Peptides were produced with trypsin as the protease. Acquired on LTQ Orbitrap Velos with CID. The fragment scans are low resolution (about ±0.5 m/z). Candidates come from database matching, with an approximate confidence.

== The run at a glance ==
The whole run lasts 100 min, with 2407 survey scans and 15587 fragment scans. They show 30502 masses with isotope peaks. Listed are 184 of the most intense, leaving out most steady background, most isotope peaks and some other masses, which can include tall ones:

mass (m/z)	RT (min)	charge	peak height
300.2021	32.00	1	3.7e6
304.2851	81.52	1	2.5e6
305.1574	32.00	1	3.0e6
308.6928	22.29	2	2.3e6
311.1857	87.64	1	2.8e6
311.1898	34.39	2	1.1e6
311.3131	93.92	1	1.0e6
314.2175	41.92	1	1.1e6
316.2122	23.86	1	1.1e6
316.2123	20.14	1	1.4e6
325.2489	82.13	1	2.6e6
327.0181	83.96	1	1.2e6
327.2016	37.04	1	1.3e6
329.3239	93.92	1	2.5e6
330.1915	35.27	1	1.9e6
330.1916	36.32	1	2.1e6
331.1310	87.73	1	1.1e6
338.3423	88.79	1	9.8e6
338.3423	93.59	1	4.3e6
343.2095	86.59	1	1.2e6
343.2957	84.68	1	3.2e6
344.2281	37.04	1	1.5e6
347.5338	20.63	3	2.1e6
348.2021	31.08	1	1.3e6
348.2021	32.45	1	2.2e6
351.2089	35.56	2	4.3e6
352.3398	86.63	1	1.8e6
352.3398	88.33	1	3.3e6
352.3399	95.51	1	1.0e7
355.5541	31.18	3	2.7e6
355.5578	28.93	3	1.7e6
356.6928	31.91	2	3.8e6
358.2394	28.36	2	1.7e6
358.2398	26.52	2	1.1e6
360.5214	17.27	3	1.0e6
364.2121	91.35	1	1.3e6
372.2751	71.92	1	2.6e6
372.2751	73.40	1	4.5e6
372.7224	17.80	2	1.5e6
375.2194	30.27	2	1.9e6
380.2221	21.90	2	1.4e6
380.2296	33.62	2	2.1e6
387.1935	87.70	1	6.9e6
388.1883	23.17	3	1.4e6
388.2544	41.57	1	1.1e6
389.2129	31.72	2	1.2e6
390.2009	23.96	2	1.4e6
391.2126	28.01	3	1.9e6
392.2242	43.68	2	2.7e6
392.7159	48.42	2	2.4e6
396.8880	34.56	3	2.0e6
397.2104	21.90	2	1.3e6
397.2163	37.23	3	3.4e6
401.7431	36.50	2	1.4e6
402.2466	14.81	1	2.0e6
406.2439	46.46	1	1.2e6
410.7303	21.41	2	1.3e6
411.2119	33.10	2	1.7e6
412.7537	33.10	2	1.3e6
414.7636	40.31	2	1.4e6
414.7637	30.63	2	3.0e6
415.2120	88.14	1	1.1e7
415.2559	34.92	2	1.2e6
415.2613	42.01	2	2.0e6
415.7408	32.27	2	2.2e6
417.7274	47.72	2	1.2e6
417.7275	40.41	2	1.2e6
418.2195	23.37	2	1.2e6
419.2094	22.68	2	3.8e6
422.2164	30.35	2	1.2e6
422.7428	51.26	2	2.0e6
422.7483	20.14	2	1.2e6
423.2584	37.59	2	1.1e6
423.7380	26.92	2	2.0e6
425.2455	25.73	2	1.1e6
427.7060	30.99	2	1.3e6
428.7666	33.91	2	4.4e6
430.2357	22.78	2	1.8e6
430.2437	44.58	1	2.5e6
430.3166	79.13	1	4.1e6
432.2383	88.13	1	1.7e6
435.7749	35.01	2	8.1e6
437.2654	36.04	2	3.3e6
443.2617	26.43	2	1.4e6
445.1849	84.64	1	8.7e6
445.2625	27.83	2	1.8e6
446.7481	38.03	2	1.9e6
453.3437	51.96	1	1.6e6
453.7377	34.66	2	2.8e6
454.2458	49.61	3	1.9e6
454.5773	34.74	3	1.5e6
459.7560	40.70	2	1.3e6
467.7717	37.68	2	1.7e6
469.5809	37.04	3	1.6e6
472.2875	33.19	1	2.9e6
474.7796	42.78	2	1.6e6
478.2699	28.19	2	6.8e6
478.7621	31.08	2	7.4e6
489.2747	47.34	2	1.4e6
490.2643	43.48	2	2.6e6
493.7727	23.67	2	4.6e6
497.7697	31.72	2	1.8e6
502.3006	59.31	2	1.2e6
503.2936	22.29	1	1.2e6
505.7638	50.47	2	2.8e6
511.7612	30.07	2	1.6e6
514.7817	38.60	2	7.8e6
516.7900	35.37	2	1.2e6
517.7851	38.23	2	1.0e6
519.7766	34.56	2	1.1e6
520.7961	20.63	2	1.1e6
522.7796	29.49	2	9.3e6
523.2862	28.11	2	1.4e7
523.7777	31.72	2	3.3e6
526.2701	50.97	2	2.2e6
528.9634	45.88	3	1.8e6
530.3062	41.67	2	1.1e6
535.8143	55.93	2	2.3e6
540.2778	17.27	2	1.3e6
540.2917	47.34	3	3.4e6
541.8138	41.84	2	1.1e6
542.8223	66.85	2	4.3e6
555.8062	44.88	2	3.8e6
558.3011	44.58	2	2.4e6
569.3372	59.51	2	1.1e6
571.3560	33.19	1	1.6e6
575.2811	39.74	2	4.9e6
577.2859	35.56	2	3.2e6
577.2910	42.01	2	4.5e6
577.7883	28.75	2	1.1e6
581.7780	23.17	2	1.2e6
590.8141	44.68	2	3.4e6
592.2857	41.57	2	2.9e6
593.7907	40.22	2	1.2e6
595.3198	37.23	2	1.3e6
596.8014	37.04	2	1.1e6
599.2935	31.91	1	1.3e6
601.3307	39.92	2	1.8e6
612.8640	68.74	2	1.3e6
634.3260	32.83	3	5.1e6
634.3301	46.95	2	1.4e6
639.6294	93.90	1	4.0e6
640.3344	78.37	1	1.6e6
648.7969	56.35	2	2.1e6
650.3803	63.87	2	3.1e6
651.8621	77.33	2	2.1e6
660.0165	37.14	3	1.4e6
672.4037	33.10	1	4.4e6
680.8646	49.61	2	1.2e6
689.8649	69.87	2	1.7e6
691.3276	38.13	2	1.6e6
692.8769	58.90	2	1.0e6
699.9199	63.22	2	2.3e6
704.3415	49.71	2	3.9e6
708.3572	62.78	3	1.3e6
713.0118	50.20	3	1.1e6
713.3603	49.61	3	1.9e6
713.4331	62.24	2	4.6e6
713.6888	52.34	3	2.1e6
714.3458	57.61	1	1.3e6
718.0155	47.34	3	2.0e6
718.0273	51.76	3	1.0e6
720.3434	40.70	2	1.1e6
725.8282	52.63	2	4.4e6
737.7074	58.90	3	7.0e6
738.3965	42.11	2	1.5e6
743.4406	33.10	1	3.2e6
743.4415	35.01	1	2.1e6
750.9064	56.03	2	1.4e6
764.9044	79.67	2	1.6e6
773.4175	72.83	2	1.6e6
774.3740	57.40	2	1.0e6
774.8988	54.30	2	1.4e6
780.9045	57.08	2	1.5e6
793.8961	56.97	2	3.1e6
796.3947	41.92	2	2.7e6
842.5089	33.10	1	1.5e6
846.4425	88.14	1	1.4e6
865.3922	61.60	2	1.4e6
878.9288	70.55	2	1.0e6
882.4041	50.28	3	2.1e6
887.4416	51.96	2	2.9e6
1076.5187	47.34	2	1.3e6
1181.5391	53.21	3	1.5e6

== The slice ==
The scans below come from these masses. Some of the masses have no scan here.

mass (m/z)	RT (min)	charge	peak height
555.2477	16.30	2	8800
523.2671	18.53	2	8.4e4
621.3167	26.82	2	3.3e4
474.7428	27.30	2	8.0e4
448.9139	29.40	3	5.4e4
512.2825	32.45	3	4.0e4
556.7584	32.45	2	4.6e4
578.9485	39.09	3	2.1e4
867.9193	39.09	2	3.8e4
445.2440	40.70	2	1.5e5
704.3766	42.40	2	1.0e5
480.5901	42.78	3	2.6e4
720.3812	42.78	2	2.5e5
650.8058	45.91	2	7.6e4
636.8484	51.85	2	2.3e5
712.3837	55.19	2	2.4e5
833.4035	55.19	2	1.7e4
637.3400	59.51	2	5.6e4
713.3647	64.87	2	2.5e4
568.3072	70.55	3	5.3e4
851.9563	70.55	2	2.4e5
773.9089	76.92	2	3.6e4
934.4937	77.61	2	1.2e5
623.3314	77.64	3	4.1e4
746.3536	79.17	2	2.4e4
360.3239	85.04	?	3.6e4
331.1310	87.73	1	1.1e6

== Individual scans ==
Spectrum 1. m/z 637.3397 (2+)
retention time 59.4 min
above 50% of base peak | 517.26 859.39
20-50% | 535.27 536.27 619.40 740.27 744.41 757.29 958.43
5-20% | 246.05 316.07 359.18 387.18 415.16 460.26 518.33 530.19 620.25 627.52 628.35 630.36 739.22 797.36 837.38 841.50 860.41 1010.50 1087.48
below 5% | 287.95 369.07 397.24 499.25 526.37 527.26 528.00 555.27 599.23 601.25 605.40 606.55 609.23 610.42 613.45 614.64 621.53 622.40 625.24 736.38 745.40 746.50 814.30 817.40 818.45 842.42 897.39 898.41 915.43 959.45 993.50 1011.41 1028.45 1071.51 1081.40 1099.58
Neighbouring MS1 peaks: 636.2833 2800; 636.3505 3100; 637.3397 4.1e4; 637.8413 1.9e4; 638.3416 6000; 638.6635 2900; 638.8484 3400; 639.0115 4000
Top hit: SDLVN(deam)NLGTIAR
Posterior probability: 98%
Other candidates: none in contention
Fragment ions: y2 = 246.05; b3 = 316.07; y3 = 359.18; a4 = 387.18; b4-18 = 397.24; b4 = 415.16; y4 = 460.26; y5-18 = 499.25; y5 = 517.26; y5 13C = 518.33; b5 = 530.19; precursor-18(2+) = 628.35; y6 = 630.36; b7-18 = 739.22; b7-17 = 740.27; y7 = 744.41; y7 13C = 745.40; b7 = 757.29; b8-17 = 797.36; b8 = 814.30; y8 = 859.39; y8 13C = 860.41; b9-18 = 897.39; b9-17 = 898.41; b9 = 915.43; y9 = 958.43; y9 13C = 959.45; b10-18 = 1010.50; b10 = 1028.45; b11-18 = 1081.40; b11 = 1099.58

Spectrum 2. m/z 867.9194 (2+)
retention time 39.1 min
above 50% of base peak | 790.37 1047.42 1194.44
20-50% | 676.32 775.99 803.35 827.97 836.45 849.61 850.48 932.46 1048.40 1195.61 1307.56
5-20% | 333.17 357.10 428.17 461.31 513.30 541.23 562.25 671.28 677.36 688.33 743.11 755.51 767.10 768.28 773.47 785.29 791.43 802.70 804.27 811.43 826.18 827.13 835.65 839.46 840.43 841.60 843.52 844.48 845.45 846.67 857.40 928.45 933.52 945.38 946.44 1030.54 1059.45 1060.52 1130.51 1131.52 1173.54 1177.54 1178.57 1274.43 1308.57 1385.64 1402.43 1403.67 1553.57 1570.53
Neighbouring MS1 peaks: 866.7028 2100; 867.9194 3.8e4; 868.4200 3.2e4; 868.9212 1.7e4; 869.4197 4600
Top hit: LANEIM(ox)DAANNTGSAVK
Posterior probability: 99%
Other candidates: none in contention
Fragment ions: b4 = 428.17; y5 = 461.31; a5 = 513.30; b5 = 541.23; y6 = 562.25; b6-17 = 671.28; y7 = 676.32; y7 13C = 677.36; b6 = 688.33; y15(2+) = 775.99; b7-18 = 785.29; y8 = 790.37; y8 13C = 791.43; b7 = 803.35; b7 13C = 804.27; y16(2+) = 811.43; y9-18 = 843.52; b8-17 = 857.40; b9-17 = 928.45; y10 = 932.46; y10 13C = 933.52; b9 = 945.38; b9 13C = 946.44; y11-17 = 1030.54; y11 = 1047.42; y11 13C = 1048.40; b10 = 1059.45; b10 13C = 1060.52; b11 = 1173.54; y12-17 = 1177.54; y12-17 13C = 1178.57; y12 = 1194.44; y12 13C = 1195.61; b12 = 1274.43; y13 = 1307.56; y13 13C = 1308.57

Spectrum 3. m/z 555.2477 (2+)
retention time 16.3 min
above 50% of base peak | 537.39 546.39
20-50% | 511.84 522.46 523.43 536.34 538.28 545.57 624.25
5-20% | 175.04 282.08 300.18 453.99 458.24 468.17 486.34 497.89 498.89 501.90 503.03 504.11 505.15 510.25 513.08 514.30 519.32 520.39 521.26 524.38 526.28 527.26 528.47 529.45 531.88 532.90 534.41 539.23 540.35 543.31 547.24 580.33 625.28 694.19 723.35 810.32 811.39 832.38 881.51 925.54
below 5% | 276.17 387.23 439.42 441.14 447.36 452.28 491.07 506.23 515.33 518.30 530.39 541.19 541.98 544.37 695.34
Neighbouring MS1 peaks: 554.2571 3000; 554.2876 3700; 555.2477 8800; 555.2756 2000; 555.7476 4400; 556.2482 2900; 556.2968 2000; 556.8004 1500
Top hit: unidentified

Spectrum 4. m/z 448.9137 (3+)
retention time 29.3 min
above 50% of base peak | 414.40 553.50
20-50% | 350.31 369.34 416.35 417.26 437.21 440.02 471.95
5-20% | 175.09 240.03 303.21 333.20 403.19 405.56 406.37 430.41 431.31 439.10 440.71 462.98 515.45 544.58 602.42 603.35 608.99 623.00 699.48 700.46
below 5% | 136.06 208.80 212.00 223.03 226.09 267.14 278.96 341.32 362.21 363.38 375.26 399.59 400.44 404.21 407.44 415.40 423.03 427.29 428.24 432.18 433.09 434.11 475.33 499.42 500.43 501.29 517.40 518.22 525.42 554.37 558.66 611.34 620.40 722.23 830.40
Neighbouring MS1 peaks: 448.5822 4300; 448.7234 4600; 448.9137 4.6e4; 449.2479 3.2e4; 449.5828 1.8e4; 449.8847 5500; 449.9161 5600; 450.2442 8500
Top hit: (pyro)-QQYDKPSVLKR
Posterior probability: 99%
Other candidates: none in contention
Fragment ions: imm Y = 136.06; y1 = 175.09; b2 = 240.03; y2 = 303.21; y6(2+) = 350.31; y9(3+) = 369.34; a3 = 375.26; b3 = 403.19; y7(2+) = 414.40; y3 = 416.35; y8(2+) = 471.95; y4 = 515.45; b4 = 518.22; y9-18(2+) = 544.58; y9(2+) = 553.50; y5 = 602.42; y6 = 699.48; y6 13C = 700.46; b7 = 830.40

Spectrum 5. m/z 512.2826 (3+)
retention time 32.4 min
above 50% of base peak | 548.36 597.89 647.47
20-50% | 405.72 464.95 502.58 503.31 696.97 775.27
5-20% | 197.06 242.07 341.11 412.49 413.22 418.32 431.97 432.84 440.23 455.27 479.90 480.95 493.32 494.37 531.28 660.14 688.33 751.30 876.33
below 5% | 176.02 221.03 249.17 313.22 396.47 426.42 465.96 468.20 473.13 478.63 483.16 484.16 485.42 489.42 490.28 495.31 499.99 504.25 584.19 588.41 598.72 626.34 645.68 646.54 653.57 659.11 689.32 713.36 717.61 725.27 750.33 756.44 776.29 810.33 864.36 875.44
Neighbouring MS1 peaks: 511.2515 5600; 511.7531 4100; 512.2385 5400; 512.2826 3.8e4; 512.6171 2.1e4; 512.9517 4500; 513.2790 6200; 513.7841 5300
Top hit: AAVVVADVPSHTNVR
Posterior probability: 99%
Other candidates: none in contention
Fragment ions: b3 = 242.07; b4 = 341.11; y7(2+) = 405.72; b5 = 440.23; y8(2+) or b10(2+) = 455.27; y13(3+) = 464.95; y10(2+) = 548.36; y11(2+) = 597.89; y12(2+) = 647.47; y13(2+) = 696.97; y6 = 713.36; b8 = 725.27; y7 = 810.33

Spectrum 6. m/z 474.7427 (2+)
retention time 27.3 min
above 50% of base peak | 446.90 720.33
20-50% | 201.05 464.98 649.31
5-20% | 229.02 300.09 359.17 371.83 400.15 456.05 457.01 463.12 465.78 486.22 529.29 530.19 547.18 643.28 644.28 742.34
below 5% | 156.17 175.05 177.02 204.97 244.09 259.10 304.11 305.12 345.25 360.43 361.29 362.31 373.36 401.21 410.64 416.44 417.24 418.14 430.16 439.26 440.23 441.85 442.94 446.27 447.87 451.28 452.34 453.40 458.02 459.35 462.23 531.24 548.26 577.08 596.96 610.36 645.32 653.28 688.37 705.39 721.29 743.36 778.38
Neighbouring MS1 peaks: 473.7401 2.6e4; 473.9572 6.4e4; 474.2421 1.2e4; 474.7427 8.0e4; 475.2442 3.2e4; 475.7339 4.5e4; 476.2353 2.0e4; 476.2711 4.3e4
Top hit: VEATFPER
Posterior probability: 98%
Other candidates: none in contention
Fragment ions: y1 = 175.05; a2 = 201.05; b2 = 229.02; b3 = 300.09; y2 = 304.11; b6 = 645.32; y5 = 649.31; y6 = 720.33; y6 13C = 721.29

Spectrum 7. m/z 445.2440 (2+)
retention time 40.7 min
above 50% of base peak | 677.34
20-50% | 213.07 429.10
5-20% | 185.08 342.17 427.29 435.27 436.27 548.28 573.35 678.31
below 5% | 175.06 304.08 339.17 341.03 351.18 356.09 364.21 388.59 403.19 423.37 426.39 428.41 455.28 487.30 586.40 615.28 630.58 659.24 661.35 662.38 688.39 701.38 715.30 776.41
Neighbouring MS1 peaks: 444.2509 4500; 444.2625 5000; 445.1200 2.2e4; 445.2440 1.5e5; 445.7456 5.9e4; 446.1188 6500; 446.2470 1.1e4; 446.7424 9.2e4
Top hit: LVEIMER
Posterior probability: 99%
Other candidates: none in contention
Fragment ions: y1 = 175.06; a2 = 185.08; b2 = 213.07; y2 = 304.08; b3 = 342.17; a4 = 427.29; y3 = 435.27; b4 = 455.28; y4 = 548.28; y5 = 677.34; y5 13C = 678.31; y6 = 776.41

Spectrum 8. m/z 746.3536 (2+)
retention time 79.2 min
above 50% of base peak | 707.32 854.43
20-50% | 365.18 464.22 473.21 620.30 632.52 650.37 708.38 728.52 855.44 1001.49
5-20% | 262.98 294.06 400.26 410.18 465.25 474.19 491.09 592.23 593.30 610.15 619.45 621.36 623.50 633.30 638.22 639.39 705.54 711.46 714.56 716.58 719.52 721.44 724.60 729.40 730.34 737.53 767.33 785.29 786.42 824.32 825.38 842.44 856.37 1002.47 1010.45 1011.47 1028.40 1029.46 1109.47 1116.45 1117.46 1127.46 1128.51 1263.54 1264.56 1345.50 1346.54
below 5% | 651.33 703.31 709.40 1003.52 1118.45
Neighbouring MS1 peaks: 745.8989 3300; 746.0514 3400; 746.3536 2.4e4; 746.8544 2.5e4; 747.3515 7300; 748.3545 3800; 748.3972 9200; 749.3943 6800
Top hit: EVFDFFGWVAM(ox)K
Posterior probability: 99%
Other candidates: none in contention
Fragment ions: y2 = 294.06; y3 = 365.18; y4 = 464.22; y4 13C = 465.25; b4-18 = 473.21; b4 = 491.09; b5-18 = 620.30; b5-18 13C = 621.36; y10(2+) = 632.52; b5 = 638.22; b5 13C = 639.39; y5 = 650.37; y5 13C = 651.33; y6 = 707.32; y6 13C = 708.38; precursor-18(2+) = 737.53; b6-18 = 767.33; b6 = 785.29; b6 13C = 786.42; b7-18 = 824.32; b7-18 13C = 825.38; b7 = 842.44; y7 = 854.43; y7 13C = 855.44; y8 = 1001.49; y8 13C = 1002.47; b8-18 = 1010.45; b8-18 13C = 1011.47; b8 = 1028.40; b8 13C = 1029.46; b9-18 = 1109.47; y9 = 1116.45; y9 13C = 1117.46; b9 = 1127.46; b9 13C = 1128.51; y10 = 1263.54; y10 13C = 1264.56

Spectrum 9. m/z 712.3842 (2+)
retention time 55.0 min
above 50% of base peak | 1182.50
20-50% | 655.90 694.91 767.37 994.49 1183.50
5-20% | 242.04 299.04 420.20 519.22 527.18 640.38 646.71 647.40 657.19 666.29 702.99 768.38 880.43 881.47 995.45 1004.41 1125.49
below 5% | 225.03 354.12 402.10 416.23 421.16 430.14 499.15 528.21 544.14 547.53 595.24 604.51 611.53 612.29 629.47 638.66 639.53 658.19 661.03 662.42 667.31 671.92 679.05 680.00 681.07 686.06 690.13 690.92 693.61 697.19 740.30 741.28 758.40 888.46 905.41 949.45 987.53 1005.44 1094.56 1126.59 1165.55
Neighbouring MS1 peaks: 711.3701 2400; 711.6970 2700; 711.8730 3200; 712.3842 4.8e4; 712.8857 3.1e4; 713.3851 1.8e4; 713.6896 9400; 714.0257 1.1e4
Top hit: IQGMNITFVTTAK
Posterior probability: 99%
Other candidates: none in contention
Fragment ions: b2-17 = 225.03; b2 = 242.04; b3 = 299.04; y4 = 420.20; y4 13C = 421.16; b4 = 430.14; y5 = 519.22; b5-17 = 527.18; b5-17 13C = 528.21; b5 = 544.14; y12-18(2+) = 646.71; y12(2+) = 655.90; b6 = 657.19; b6 13C = 658.19; y6 = 666.29; y6 13C = 667.31; b7-18 = 740.30; b7-17 = 741.28; y7 = 767.37; y7 13C = 768.38; y8 = 880.43; y8 13C = 881.47; b8-17 = 888.46; b8 = 905.41; b9-17 = 987.53; y9 = 994.49; y9 13C = 995.45; b9 = 1004.41; b9 13C = 1005.44; y10 = 1125.49; y10 13C = 1126.59; y11 = 1182.50; y11 13C = 1183.50

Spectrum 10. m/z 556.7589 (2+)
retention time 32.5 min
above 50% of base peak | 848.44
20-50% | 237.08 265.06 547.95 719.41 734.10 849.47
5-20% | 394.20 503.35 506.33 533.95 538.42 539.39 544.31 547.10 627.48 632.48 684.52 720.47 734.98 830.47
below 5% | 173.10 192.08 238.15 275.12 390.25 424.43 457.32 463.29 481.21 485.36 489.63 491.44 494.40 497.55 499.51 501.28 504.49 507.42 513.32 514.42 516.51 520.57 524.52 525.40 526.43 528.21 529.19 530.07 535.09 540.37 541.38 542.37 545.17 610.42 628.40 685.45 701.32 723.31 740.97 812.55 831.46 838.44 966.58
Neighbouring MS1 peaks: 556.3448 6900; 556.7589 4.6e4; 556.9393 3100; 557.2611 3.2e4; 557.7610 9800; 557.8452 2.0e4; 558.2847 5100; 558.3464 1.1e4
Top hit: TYESELDGAK
Posterior probability: 99%
Other candidates: none in contention
Fragment ions: a2 = 237.08; b2 = 265.06; y3 = 275.12; y4 = 390.25; b3 = 394.20; b4 = 481.21; y5-18 = 485.36; y5 = 503.35; y5 13C = 504.49; y9(2+) = 506.33; precursor-18(2+) = 547.95; y6 = 632.48; y7 = 719.41; y7 13C = 720.47; b6 = 723.31; y8-18 = 830.47; b7 = 838.44; y8 = 848.44; y8 13C = 849.47; b9 = 966.58

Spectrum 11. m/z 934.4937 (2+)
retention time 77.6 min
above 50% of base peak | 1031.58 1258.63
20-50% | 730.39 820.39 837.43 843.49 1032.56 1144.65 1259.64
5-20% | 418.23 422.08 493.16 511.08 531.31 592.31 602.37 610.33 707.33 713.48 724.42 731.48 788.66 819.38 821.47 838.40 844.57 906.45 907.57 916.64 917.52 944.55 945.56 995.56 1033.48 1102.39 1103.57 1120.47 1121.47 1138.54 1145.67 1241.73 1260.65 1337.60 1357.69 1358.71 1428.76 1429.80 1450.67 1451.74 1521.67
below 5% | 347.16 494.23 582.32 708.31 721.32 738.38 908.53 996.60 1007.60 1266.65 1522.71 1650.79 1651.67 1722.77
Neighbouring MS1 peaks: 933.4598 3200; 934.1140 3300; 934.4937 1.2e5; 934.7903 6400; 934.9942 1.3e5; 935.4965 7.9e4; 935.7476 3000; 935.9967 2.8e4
Top hit: EYFAVNLSTLQALAEAK
Posterior probability: 99%
Other candidates: none in contention
Fragment ions: y3 = 347.16; y4 = 418.23; b3-18 = 422.08; b4-18 = 493.16; b4 = 511.08; y5 = 531.31; a5 = 582.32; b5-18 = 592.31; y6 = 602.37; b5 = 610.33; b6-17 = 707.33; y7-17 = 713.48; b6 = 724.42; y7 = 730.39; y7 13C = 731.48; y15(2+) = 788.66; b7-18 = 819.38; b7-17 = 820.39; b7-17 13C = 821.47; b7 = 837.43; b7 13C = 838.40; y8 = 843.49; y8 13C = 844.57; b8-18 = 906.45; y9 = 944.55; y9 13C = 945.56; b9-18 = 1007.60; y10 = 1031.58; y10 13C = 1032.56; b10-18 = 1120.47; b10-18 13C = 1121.47; b10 = 1138.54; y11 = 1144.65; y11 13C = 1145.67; y12-17 = 1241.73; y12 = 1258.63; y12 13C = 1259.64; b11 = 1266.65; b12 = 1337.60; y13 = 1357.69; y13 13C = 1358.71; y14 = 1428.76; y14 13C = 1429.80; b13 = 1450.67; b13 13C = 1451.74; b14 = 1521.67; b14 13C = 1522.71; b15 = 1650.79; b15 13C = 1651.67

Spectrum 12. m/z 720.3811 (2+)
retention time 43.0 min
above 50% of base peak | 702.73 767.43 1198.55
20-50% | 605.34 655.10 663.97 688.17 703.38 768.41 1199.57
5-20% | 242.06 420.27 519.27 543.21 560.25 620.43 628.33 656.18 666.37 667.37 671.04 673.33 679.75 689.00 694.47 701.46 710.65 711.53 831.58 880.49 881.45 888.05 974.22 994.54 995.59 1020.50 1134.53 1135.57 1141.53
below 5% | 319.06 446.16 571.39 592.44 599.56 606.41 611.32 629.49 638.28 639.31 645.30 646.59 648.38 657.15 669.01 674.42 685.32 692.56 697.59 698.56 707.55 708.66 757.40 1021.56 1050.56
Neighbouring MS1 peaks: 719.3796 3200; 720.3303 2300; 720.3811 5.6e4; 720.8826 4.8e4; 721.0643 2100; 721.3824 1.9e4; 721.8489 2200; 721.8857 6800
Against scan 9, the neutral mass is about 15.99 Da heavier. Shared peaks include that scan's b2, y4, y5, y6, y7, y8 and y9. Shifted by that mass: scan 9's b4 to 446.16, b5 to 560.25, b6 to 673.33, b9 to 1020.50, y10 to 1141.53.
Top hit: IQGM(ox)NITFVTTAK
Posterior probability: 99%
Other candidates: none in contention
Fragment ions: b2 = 242.06; y3 = 319.06; y4 = 420.27; b4 = 446.16; y5 = 519.27; b5-17 = 543.21; b5 = 560.25; y10(2+) = 571.39; a6 = 645.30; y6-18 = 648.38; y12(2+) = 663.97; y6 = 666.37; y6 13C = 667.37; b6 = 673.33; b6 13C = 674.42; precursor-18(2+) = 711.53; b7-17 = 757.40; y7 = 767.43; y7 13C = 768.41; y8 = 880.49; y8 13C = 881.45; y9 = 994.54; y9 13C = 995.59; b9 = 1020.50; b9 13C = 1021.56; y10 = 1141.53; y11 = 1198.55; y11 13C = 1199.57

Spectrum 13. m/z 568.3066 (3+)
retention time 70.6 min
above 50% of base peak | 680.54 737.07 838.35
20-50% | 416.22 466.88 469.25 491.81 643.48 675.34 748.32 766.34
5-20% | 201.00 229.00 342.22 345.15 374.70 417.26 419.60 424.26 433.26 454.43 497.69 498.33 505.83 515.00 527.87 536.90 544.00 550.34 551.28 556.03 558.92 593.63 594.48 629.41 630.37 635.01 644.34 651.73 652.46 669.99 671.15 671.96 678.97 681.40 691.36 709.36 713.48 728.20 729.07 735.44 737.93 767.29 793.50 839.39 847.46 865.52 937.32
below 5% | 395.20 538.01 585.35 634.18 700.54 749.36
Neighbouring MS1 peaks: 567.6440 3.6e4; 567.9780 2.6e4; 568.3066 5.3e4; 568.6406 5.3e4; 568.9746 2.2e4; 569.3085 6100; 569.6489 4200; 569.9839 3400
Top hit: VGEYILYVGGTGVTFK
Posterior probability: 90%
Other candidates: none in contention
Fragment ions: y8-18(2+) = 374.70; y3 = 395.20; y9-18(2+) = 424.26; y9(2+) = 433.26; b8(2+) = 469.25; b9(2+) = 497.69; y10-18(2+) = 505.83; y10(2+) = 515.00; y5 = 551.28; y6 = 652.46; b6 = 675.34; y7-18 = 691.36; y7 = 709.36; y8 = 766.34; y8 13C = 767.29; b7 = 838.35; b7 13C = 839.39; y9-18 = 847.46; y9 = 865.52; b8 = 937.32

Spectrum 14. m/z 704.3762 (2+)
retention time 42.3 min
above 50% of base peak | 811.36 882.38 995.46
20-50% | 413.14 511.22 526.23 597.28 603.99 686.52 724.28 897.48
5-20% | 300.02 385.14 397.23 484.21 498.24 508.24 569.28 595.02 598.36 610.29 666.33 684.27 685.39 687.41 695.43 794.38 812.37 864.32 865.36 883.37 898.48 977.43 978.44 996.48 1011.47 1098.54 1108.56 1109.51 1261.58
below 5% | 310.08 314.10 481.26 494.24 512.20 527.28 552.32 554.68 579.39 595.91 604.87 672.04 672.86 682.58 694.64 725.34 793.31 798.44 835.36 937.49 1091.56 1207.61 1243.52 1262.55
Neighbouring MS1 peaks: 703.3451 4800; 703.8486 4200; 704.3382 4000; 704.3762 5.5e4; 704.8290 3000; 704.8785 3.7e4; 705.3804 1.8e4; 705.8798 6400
Top hit: AEVILASNVNSYK
Posterior probability: 99%
Other candidates: none in contention
Fragment ions: b3 = 300.02; y2 = 310.08; a4 = 385.14; y3 = 397.23; b4 = 413.14; y4-17 = 494.24; a5 or y9(2+) = 498.24; b5-18 = 508.24; y4 = 511.22; y4 13C = 512.20; b5 = 526.23; b5 13C = 527.28; a6 = 569.28; b6-18 = 579.39; b6 = 597.28; b6 13C = 598.36; y5 = 610.29; b7-18 = 666.33; b7 = 684.27; precursor-18(2+) = 695.43; y6 = 724.28; y6 13C = 725.34; y7-18 = 793.31; y7-17 = 794.38; b8 = 798.44; y7 = 811.36; y7 13C = 812.37; y8-18 = 864.32; y8-17 = 865.36; y8 = 882.38; y8 13C = 883.37; b9 = 897.48; b9 13C = 898.48; y9-18 = 977.43; y9-17 = 978.44; y9 = 995.46; y9 13C = 996.48; b10 = 1011.47; y10-17 = 1091.56; b11 = 1098.54; y10 = 1108.56; y10 13C = 1109.51; y11 = 1207.61; b12-18 = 1243.52; b12 = 1261.58; b12 13C = 1262.55

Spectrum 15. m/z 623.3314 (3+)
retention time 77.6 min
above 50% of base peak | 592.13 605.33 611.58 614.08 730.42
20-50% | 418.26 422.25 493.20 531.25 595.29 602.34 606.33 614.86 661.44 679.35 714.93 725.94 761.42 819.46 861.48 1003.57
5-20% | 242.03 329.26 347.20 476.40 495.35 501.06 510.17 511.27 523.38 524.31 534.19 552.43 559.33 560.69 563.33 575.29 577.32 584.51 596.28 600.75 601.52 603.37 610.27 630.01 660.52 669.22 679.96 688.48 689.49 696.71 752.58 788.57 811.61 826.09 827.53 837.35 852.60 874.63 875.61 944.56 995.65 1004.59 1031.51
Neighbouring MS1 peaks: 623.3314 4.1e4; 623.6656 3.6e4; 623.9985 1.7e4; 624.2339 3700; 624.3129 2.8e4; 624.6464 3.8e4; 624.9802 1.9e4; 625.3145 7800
Same neutral mass as scan 11, in a different charge state and at about the same time. The peaks in common include scan 11's y3, y4, y5, y6, y7, y9, y10 and y15(2+).
Top hit: EYFAVNLSTLQALAEAK
Posterior probability: 99%
Other candidates: none in contention
Fragment ions: y3 = 347.20; y4 = 418.26; y8(2+) = 422.25; b4-18 = 493.20; y5 = 531.25; y6 = 602.34; y6 13C = 603.37; b5 = 610.27; y12(2+) = 630.01; y13(2+) = 679.35; y14(2+) = 714.93; b13(2+) = 725.94; y7 = 730.42; b14(2+) = 761.42; y15(2+) = 788.57; b7-18 = 819.46; b15(2+) = 826.09; b7 = 837.35; y9 = 944.56; y10 = 1031.51

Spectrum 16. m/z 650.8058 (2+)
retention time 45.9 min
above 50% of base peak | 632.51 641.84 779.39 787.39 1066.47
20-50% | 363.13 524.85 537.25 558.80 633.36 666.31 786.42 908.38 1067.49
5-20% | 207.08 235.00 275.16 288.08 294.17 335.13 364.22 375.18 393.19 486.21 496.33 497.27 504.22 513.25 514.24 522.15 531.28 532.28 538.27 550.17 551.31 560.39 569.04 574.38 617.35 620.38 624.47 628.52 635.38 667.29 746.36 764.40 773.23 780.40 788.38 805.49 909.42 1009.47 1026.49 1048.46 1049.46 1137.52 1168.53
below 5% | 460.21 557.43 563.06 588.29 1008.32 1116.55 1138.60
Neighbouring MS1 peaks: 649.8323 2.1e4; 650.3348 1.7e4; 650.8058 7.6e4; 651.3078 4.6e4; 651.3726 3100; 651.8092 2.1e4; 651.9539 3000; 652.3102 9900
Top hit: YAGTELEFDGAK
Posterior probability: 99%
Other candidates: none in contention
Fragment ions: a2 = 207.08; b2 = 235.00; y3 = 275.16; b4-18 = 375.18; b4 = 393.19; y9-18(2+) = 496.33; b5-18 = 504.22; b5 = 522.15; y10-18(2+) = 524.85; y5 = 537.25; y5 13C = 538.27; y11-18(2+) = 560.39; b6-18 = 617.35; b6 = 635.38; precursor-18(2+) = 641.84; y6 = 666.31; y6 13C = 667.29; b7-18 = 746.36; b7 = 764.40; y7 = 779.39; y7 13C = 780.40; y8 = 908.38; y8 13C = 909.42; b9-18 = 1008.32; y9 = 1009.47; b9 = 1026.49; y10-18 = 1048.46; y10 = 1066.47; y10 13C = 1067.49; y11 = 1137.52; y11 13C = 1138.60

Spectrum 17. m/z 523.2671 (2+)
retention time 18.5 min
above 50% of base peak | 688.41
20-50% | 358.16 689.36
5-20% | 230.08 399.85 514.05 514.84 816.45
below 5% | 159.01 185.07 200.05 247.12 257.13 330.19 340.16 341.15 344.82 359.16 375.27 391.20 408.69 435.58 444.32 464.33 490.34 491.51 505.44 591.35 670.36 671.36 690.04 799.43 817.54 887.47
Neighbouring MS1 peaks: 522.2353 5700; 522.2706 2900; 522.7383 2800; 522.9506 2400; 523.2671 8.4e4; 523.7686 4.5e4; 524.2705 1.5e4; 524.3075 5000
Top hit: TGAQPTDTVR
Posterior probability: 99%
Other candidates: none in contention
Fragment ions: b2 = 159.01; b3 = 230.08; b4-18 = 340.16; b4 = 358.16; b4 13C = 359.16; y3 = 375.27; y7-18(2+) = 399.85; y7(2+) = 408.69; y8(2+) = 444.32; y4 = 490.34; precursor-18(2+) = 514.05; y6 = 688.41; y6 13C = 689.36; y7 = 816.45; y7 13C = 817.54

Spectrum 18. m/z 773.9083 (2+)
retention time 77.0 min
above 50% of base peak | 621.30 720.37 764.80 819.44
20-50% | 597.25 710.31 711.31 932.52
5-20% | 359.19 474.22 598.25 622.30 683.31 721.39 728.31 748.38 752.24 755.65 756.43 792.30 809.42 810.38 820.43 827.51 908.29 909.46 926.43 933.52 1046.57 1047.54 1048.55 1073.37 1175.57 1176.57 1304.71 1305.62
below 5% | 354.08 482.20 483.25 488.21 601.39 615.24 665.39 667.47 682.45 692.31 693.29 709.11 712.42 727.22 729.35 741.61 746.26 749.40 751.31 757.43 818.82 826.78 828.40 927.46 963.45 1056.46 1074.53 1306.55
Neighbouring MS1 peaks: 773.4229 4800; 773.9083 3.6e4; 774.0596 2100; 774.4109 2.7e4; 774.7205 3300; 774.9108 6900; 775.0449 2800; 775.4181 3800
Top hit: Q(deam)LEENLVVFDLAR
Posterior probability: 55%
Other candidates: QLEEN(deam)LVVFDLAR (45%)
Fragment ions (first sequence): b3-18 = 354.08; y3 = 359.19; y4 = 474.22; b4-18 = 483.25; b5-18 = 597.25; b5 = 615.24; y5 = 621.30; y5 13C = 622.30; b6-18 = 710.31; y6 = 720.37; y6 13C = 721.39; b6 = 728.31; b6 13C = 729.35; precursor-18(2+) = 764.80; b7-18 = 809.42; b7-17 = 810.38; y7 = 819.44; y7 13C = 820.43; b7 = 827.51; b7 13C = 828.40; b8-17 = 909.46; b8 = 926.43; b8 13C = 927.46; y8 = 932.52; y8 13C = 933.52; y9 = 1046.57; b9-17 = 1056.46; y10 = 1175.57; y11 = 1304.71

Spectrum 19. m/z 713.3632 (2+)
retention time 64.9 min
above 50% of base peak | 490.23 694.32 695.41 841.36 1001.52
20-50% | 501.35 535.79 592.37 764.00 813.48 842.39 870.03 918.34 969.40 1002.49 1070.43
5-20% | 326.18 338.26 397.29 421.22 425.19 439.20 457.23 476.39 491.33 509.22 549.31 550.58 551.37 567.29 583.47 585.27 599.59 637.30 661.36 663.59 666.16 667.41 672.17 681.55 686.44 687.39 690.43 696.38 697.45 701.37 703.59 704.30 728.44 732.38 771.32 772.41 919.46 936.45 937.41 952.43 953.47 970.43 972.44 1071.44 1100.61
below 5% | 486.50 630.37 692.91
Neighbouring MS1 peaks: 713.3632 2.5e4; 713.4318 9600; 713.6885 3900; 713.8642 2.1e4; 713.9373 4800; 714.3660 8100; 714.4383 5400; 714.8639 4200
Top hit: ELLTQFGM(ox)PFAR
Posterior probability: 99%
Other candidates: none in contention
Fragment ions: b3-18 = 338.26; y7(2+) = 421.22; b4-18 = 439.20; b4 = 457.23; y4 = 490.23; y4 13C = 491.33; y9(2+) = 535.79; b5-18 = 567.29; b5 = 585.27; y10(2+) = 592.37; y5 = 637.30; y6 = 694.32; b6 = 732.38; b7-18 = 771.32; y7 = 841.36; y7 13C = 842.39; b8-18 = 918.34; b8-18 13C = 919.46; b8 = 936.45; b8 13C = 937.41; y8-17 = 952.43; y8-17 13C = 953.47; y8 = 969.40; y8 13C = 970.43; y9 = 1070.43; y9 13C = 1071.44

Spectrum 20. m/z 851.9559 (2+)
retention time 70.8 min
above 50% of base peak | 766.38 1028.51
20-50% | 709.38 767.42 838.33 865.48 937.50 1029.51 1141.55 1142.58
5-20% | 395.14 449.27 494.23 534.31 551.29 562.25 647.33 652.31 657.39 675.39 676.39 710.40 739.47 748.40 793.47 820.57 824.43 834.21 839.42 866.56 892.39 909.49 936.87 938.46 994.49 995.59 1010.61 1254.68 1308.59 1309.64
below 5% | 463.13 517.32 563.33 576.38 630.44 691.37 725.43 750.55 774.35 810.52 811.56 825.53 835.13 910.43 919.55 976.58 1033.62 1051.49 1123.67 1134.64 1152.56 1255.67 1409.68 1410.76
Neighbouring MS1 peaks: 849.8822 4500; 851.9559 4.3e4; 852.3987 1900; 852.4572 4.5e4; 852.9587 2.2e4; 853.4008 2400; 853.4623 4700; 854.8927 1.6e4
Same neutral mass as scan 13, in a different charge state and at about the same time. Shared peaks include that scan's b7, b8, y3, y5, y6, y7, y8 and y9.
Top hit: VGEYILYVGGTGVTFK
Posterior probability: 99%
Other candidates: none in contention
Fragment ions: y3 = 395.14; b4 = 449.27; y4 = 494.23; y5 = 551.29; b5 = 562.25; b5 13C = 563.33; a6 = 647.33; y6 = 652.31; b6-18 = 657.39; b6 = 675.39; b6 13C = 676.39; y7-18 = 691.37; y7 = 709.38; y7 13C = 710.40; y8-18 = 748.40; y8 = 766.38; y8 13C = 767.42; a7 = 810.52; b7 = 838.33; b7 13C = 839.42; y9 = 865.48; y9 13C = 866.56; a8 = 909.49; b8-18 = 919.55; b8 = 937.50; b8 13C = 938.46; b9-18 = 976.58; b9 = 994.49; b9 13C = 995.59; y10 = 1028.51; y10 13C = 1029.51; b10-18 = 1033.62; b10 = 1051.49; y11-18 = 1123.67; b11-18 = 1134.64; y11 = 1141.55; y11 13C = 1142.58; b11 = 1152.56; y12 = 1254.68; y12 13C = 1255.67; b13 = 1308.59; b13 13C = 1309.64; b14 = 1409.68; b14 13C = 1410.76

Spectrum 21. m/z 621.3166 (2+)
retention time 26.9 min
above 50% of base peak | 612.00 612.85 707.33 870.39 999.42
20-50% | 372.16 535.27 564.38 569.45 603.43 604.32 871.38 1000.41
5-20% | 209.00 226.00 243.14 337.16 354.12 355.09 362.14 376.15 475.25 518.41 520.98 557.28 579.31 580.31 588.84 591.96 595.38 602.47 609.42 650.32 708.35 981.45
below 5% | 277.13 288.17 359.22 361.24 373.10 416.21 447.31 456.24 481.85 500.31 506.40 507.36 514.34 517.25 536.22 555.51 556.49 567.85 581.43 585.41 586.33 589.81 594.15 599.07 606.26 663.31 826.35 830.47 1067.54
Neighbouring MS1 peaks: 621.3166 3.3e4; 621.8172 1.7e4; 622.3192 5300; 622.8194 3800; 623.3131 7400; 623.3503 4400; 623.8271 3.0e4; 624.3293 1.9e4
Top hit: NKEYGAYQLR
Posterior probability: 99%
Other candidates: none in contention
Fragment ions: b2-17 = 226.00; b2 = 243.14; y2 = 288.17; b3-18 = 354.12; b3 = 372.16; b3 13C = 373.10; y3 = 416.21; y8(2+) = 500.31; b4-18 = 517.25; b4 = 535.27; b4 13C = 536.22; y9(2+) = 564.38; y4 = 579.31; y4 13C = 580.31; precursor-18(2+) = 612.00; y5 = 650.32; b6 = 663.31; y6 = 707.33; y6 13C = 708.35; b7 = 826.35; y7 = 870.39; y7 13C = 871.38; y8-18 = 981.45; y8 = 999.42; y8 13C = 1000.41; b9 = 1067.54

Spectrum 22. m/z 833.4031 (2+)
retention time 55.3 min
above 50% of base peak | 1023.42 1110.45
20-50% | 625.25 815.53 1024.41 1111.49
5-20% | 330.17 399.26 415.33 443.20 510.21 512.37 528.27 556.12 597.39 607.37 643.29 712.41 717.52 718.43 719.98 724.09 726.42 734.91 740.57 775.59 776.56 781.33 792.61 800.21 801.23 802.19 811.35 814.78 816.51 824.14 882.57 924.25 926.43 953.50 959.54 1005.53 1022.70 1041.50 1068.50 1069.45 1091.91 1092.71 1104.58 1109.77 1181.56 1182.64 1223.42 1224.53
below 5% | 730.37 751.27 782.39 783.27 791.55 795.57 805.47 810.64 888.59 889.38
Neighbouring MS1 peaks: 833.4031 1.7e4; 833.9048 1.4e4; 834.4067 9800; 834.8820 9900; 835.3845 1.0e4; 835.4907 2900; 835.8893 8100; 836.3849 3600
Top hit: ITDLLSPDSVN(deam)SM(ox)TR
Posterior probability: 98%
Other candidates: none in contention
Fragment ions: b3 = 330.17; b4 = 443.20; y4 = 510.21; y9(2+) = 512.37; a5 = 528.27; b5 or y10(2+) = 556.12; y5 = 625.25; b6 = 643.29; a7 = 712.41; y13(2+) = 726.42; y7 = 811.35; y8 = 926.43; y9 = 1023.42; y9 13C = 1024.41; b10 = 1041.50; y10 = 1110.45; y10 13C = 1111.49; y11 = 1223.42; y11 13C = 1224.53

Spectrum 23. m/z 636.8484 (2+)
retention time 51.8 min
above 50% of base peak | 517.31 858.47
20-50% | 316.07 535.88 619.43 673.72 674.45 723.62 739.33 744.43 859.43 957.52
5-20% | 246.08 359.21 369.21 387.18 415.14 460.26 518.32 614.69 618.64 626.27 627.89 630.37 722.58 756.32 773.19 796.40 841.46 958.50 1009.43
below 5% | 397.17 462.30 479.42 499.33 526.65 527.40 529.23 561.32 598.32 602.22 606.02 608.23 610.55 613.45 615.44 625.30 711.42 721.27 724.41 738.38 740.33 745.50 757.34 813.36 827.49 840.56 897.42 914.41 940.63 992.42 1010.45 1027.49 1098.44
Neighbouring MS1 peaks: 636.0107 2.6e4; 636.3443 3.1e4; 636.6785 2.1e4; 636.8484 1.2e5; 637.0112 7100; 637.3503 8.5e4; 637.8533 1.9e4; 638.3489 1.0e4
Against scan 1, the neutral mass is about 0.98 Da lighter. Shared peaks include scan 1's b3, b4, y2, y3, y4, y5, y6 and y7.
Top hit: SDLVNNLGTIAR
Posterior probability: 99%
Other candidates: none in contention
Fragment ions: y2 = 246.08; b3 = 316.07; y3 = 359.21; a4 = 387.18; b4-18 = 397.17; b4 = 415.14; y4 = 460.26; y5-18 = 499.33; y5 = 517.31; y5 13C = 518.32; b5 = 529.23; y10(2+) = 535.88; b6-18 = 625.30; b6-17 = 626.27; precursor-18(2+) = 627.89; y6 = 630.37; b7-18 = 738.38; b7-17 = 739.33; b7-17 13C = 740.33; y7 = 744.43; y7 13C = 745.50; b7 = 756.32; b7 13C = 757.34; b8-17 = 796.40; b8 = 813.36; y8-17 = 841.46; y8 = 858.47; y8 13C = 859.43; b9-17 = 897.42; b9 = 914.41; y9 = 957.52; y9 13C = 958.50; b10-18 = 1009.43; b10 = 1027.49; b11 = 1098.44

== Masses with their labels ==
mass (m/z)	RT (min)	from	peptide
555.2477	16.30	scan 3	not assigned
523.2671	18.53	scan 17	TGAQPTDTVR
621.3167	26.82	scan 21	NKEYGAYQLR
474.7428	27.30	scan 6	VEATFPER
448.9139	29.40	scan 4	(pyro)-QQYDKPSVLKR
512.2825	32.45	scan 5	AAVVVADVPSHTNVR
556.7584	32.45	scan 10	TYESELDGAK
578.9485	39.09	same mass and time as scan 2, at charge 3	LANEIM(ox)DAANNTGSAVK
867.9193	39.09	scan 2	LANEIM(ox)DAANNTGSAVK
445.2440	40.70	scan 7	LVEIMER
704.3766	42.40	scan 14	AEVILASNVNSYK
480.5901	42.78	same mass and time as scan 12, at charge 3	IQGM(ox)NITFVTTAK
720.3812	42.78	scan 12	IQGM(ox)NITFVTTAK
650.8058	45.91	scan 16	YAGTELEFDGAK
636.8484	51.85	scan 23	SDLVNNLGTIAR
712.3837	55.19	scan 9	IQGMNITFVTTAK
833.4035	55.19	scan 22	ITDLLSPDSVN(deam)SM(ox)TR
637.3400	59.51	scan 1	SDLVN(deam)NLGTIAR
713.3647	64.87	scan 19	ELLTQFGM(ox)PFAR
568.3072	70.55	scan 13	VGEYILYVGGTGVTFK
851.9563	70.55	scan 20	VGEYILYVGGTGVTFK
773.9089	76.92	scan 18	Q(deam)LEENLVVFDLAR (site uncertain)
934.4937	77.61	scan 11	EYFAVNLSTLQALAEAK
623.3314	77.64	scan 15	EYFAVNLSTLQALAEAK
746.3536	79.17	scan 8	EVFDFFGWVAM(ox)K
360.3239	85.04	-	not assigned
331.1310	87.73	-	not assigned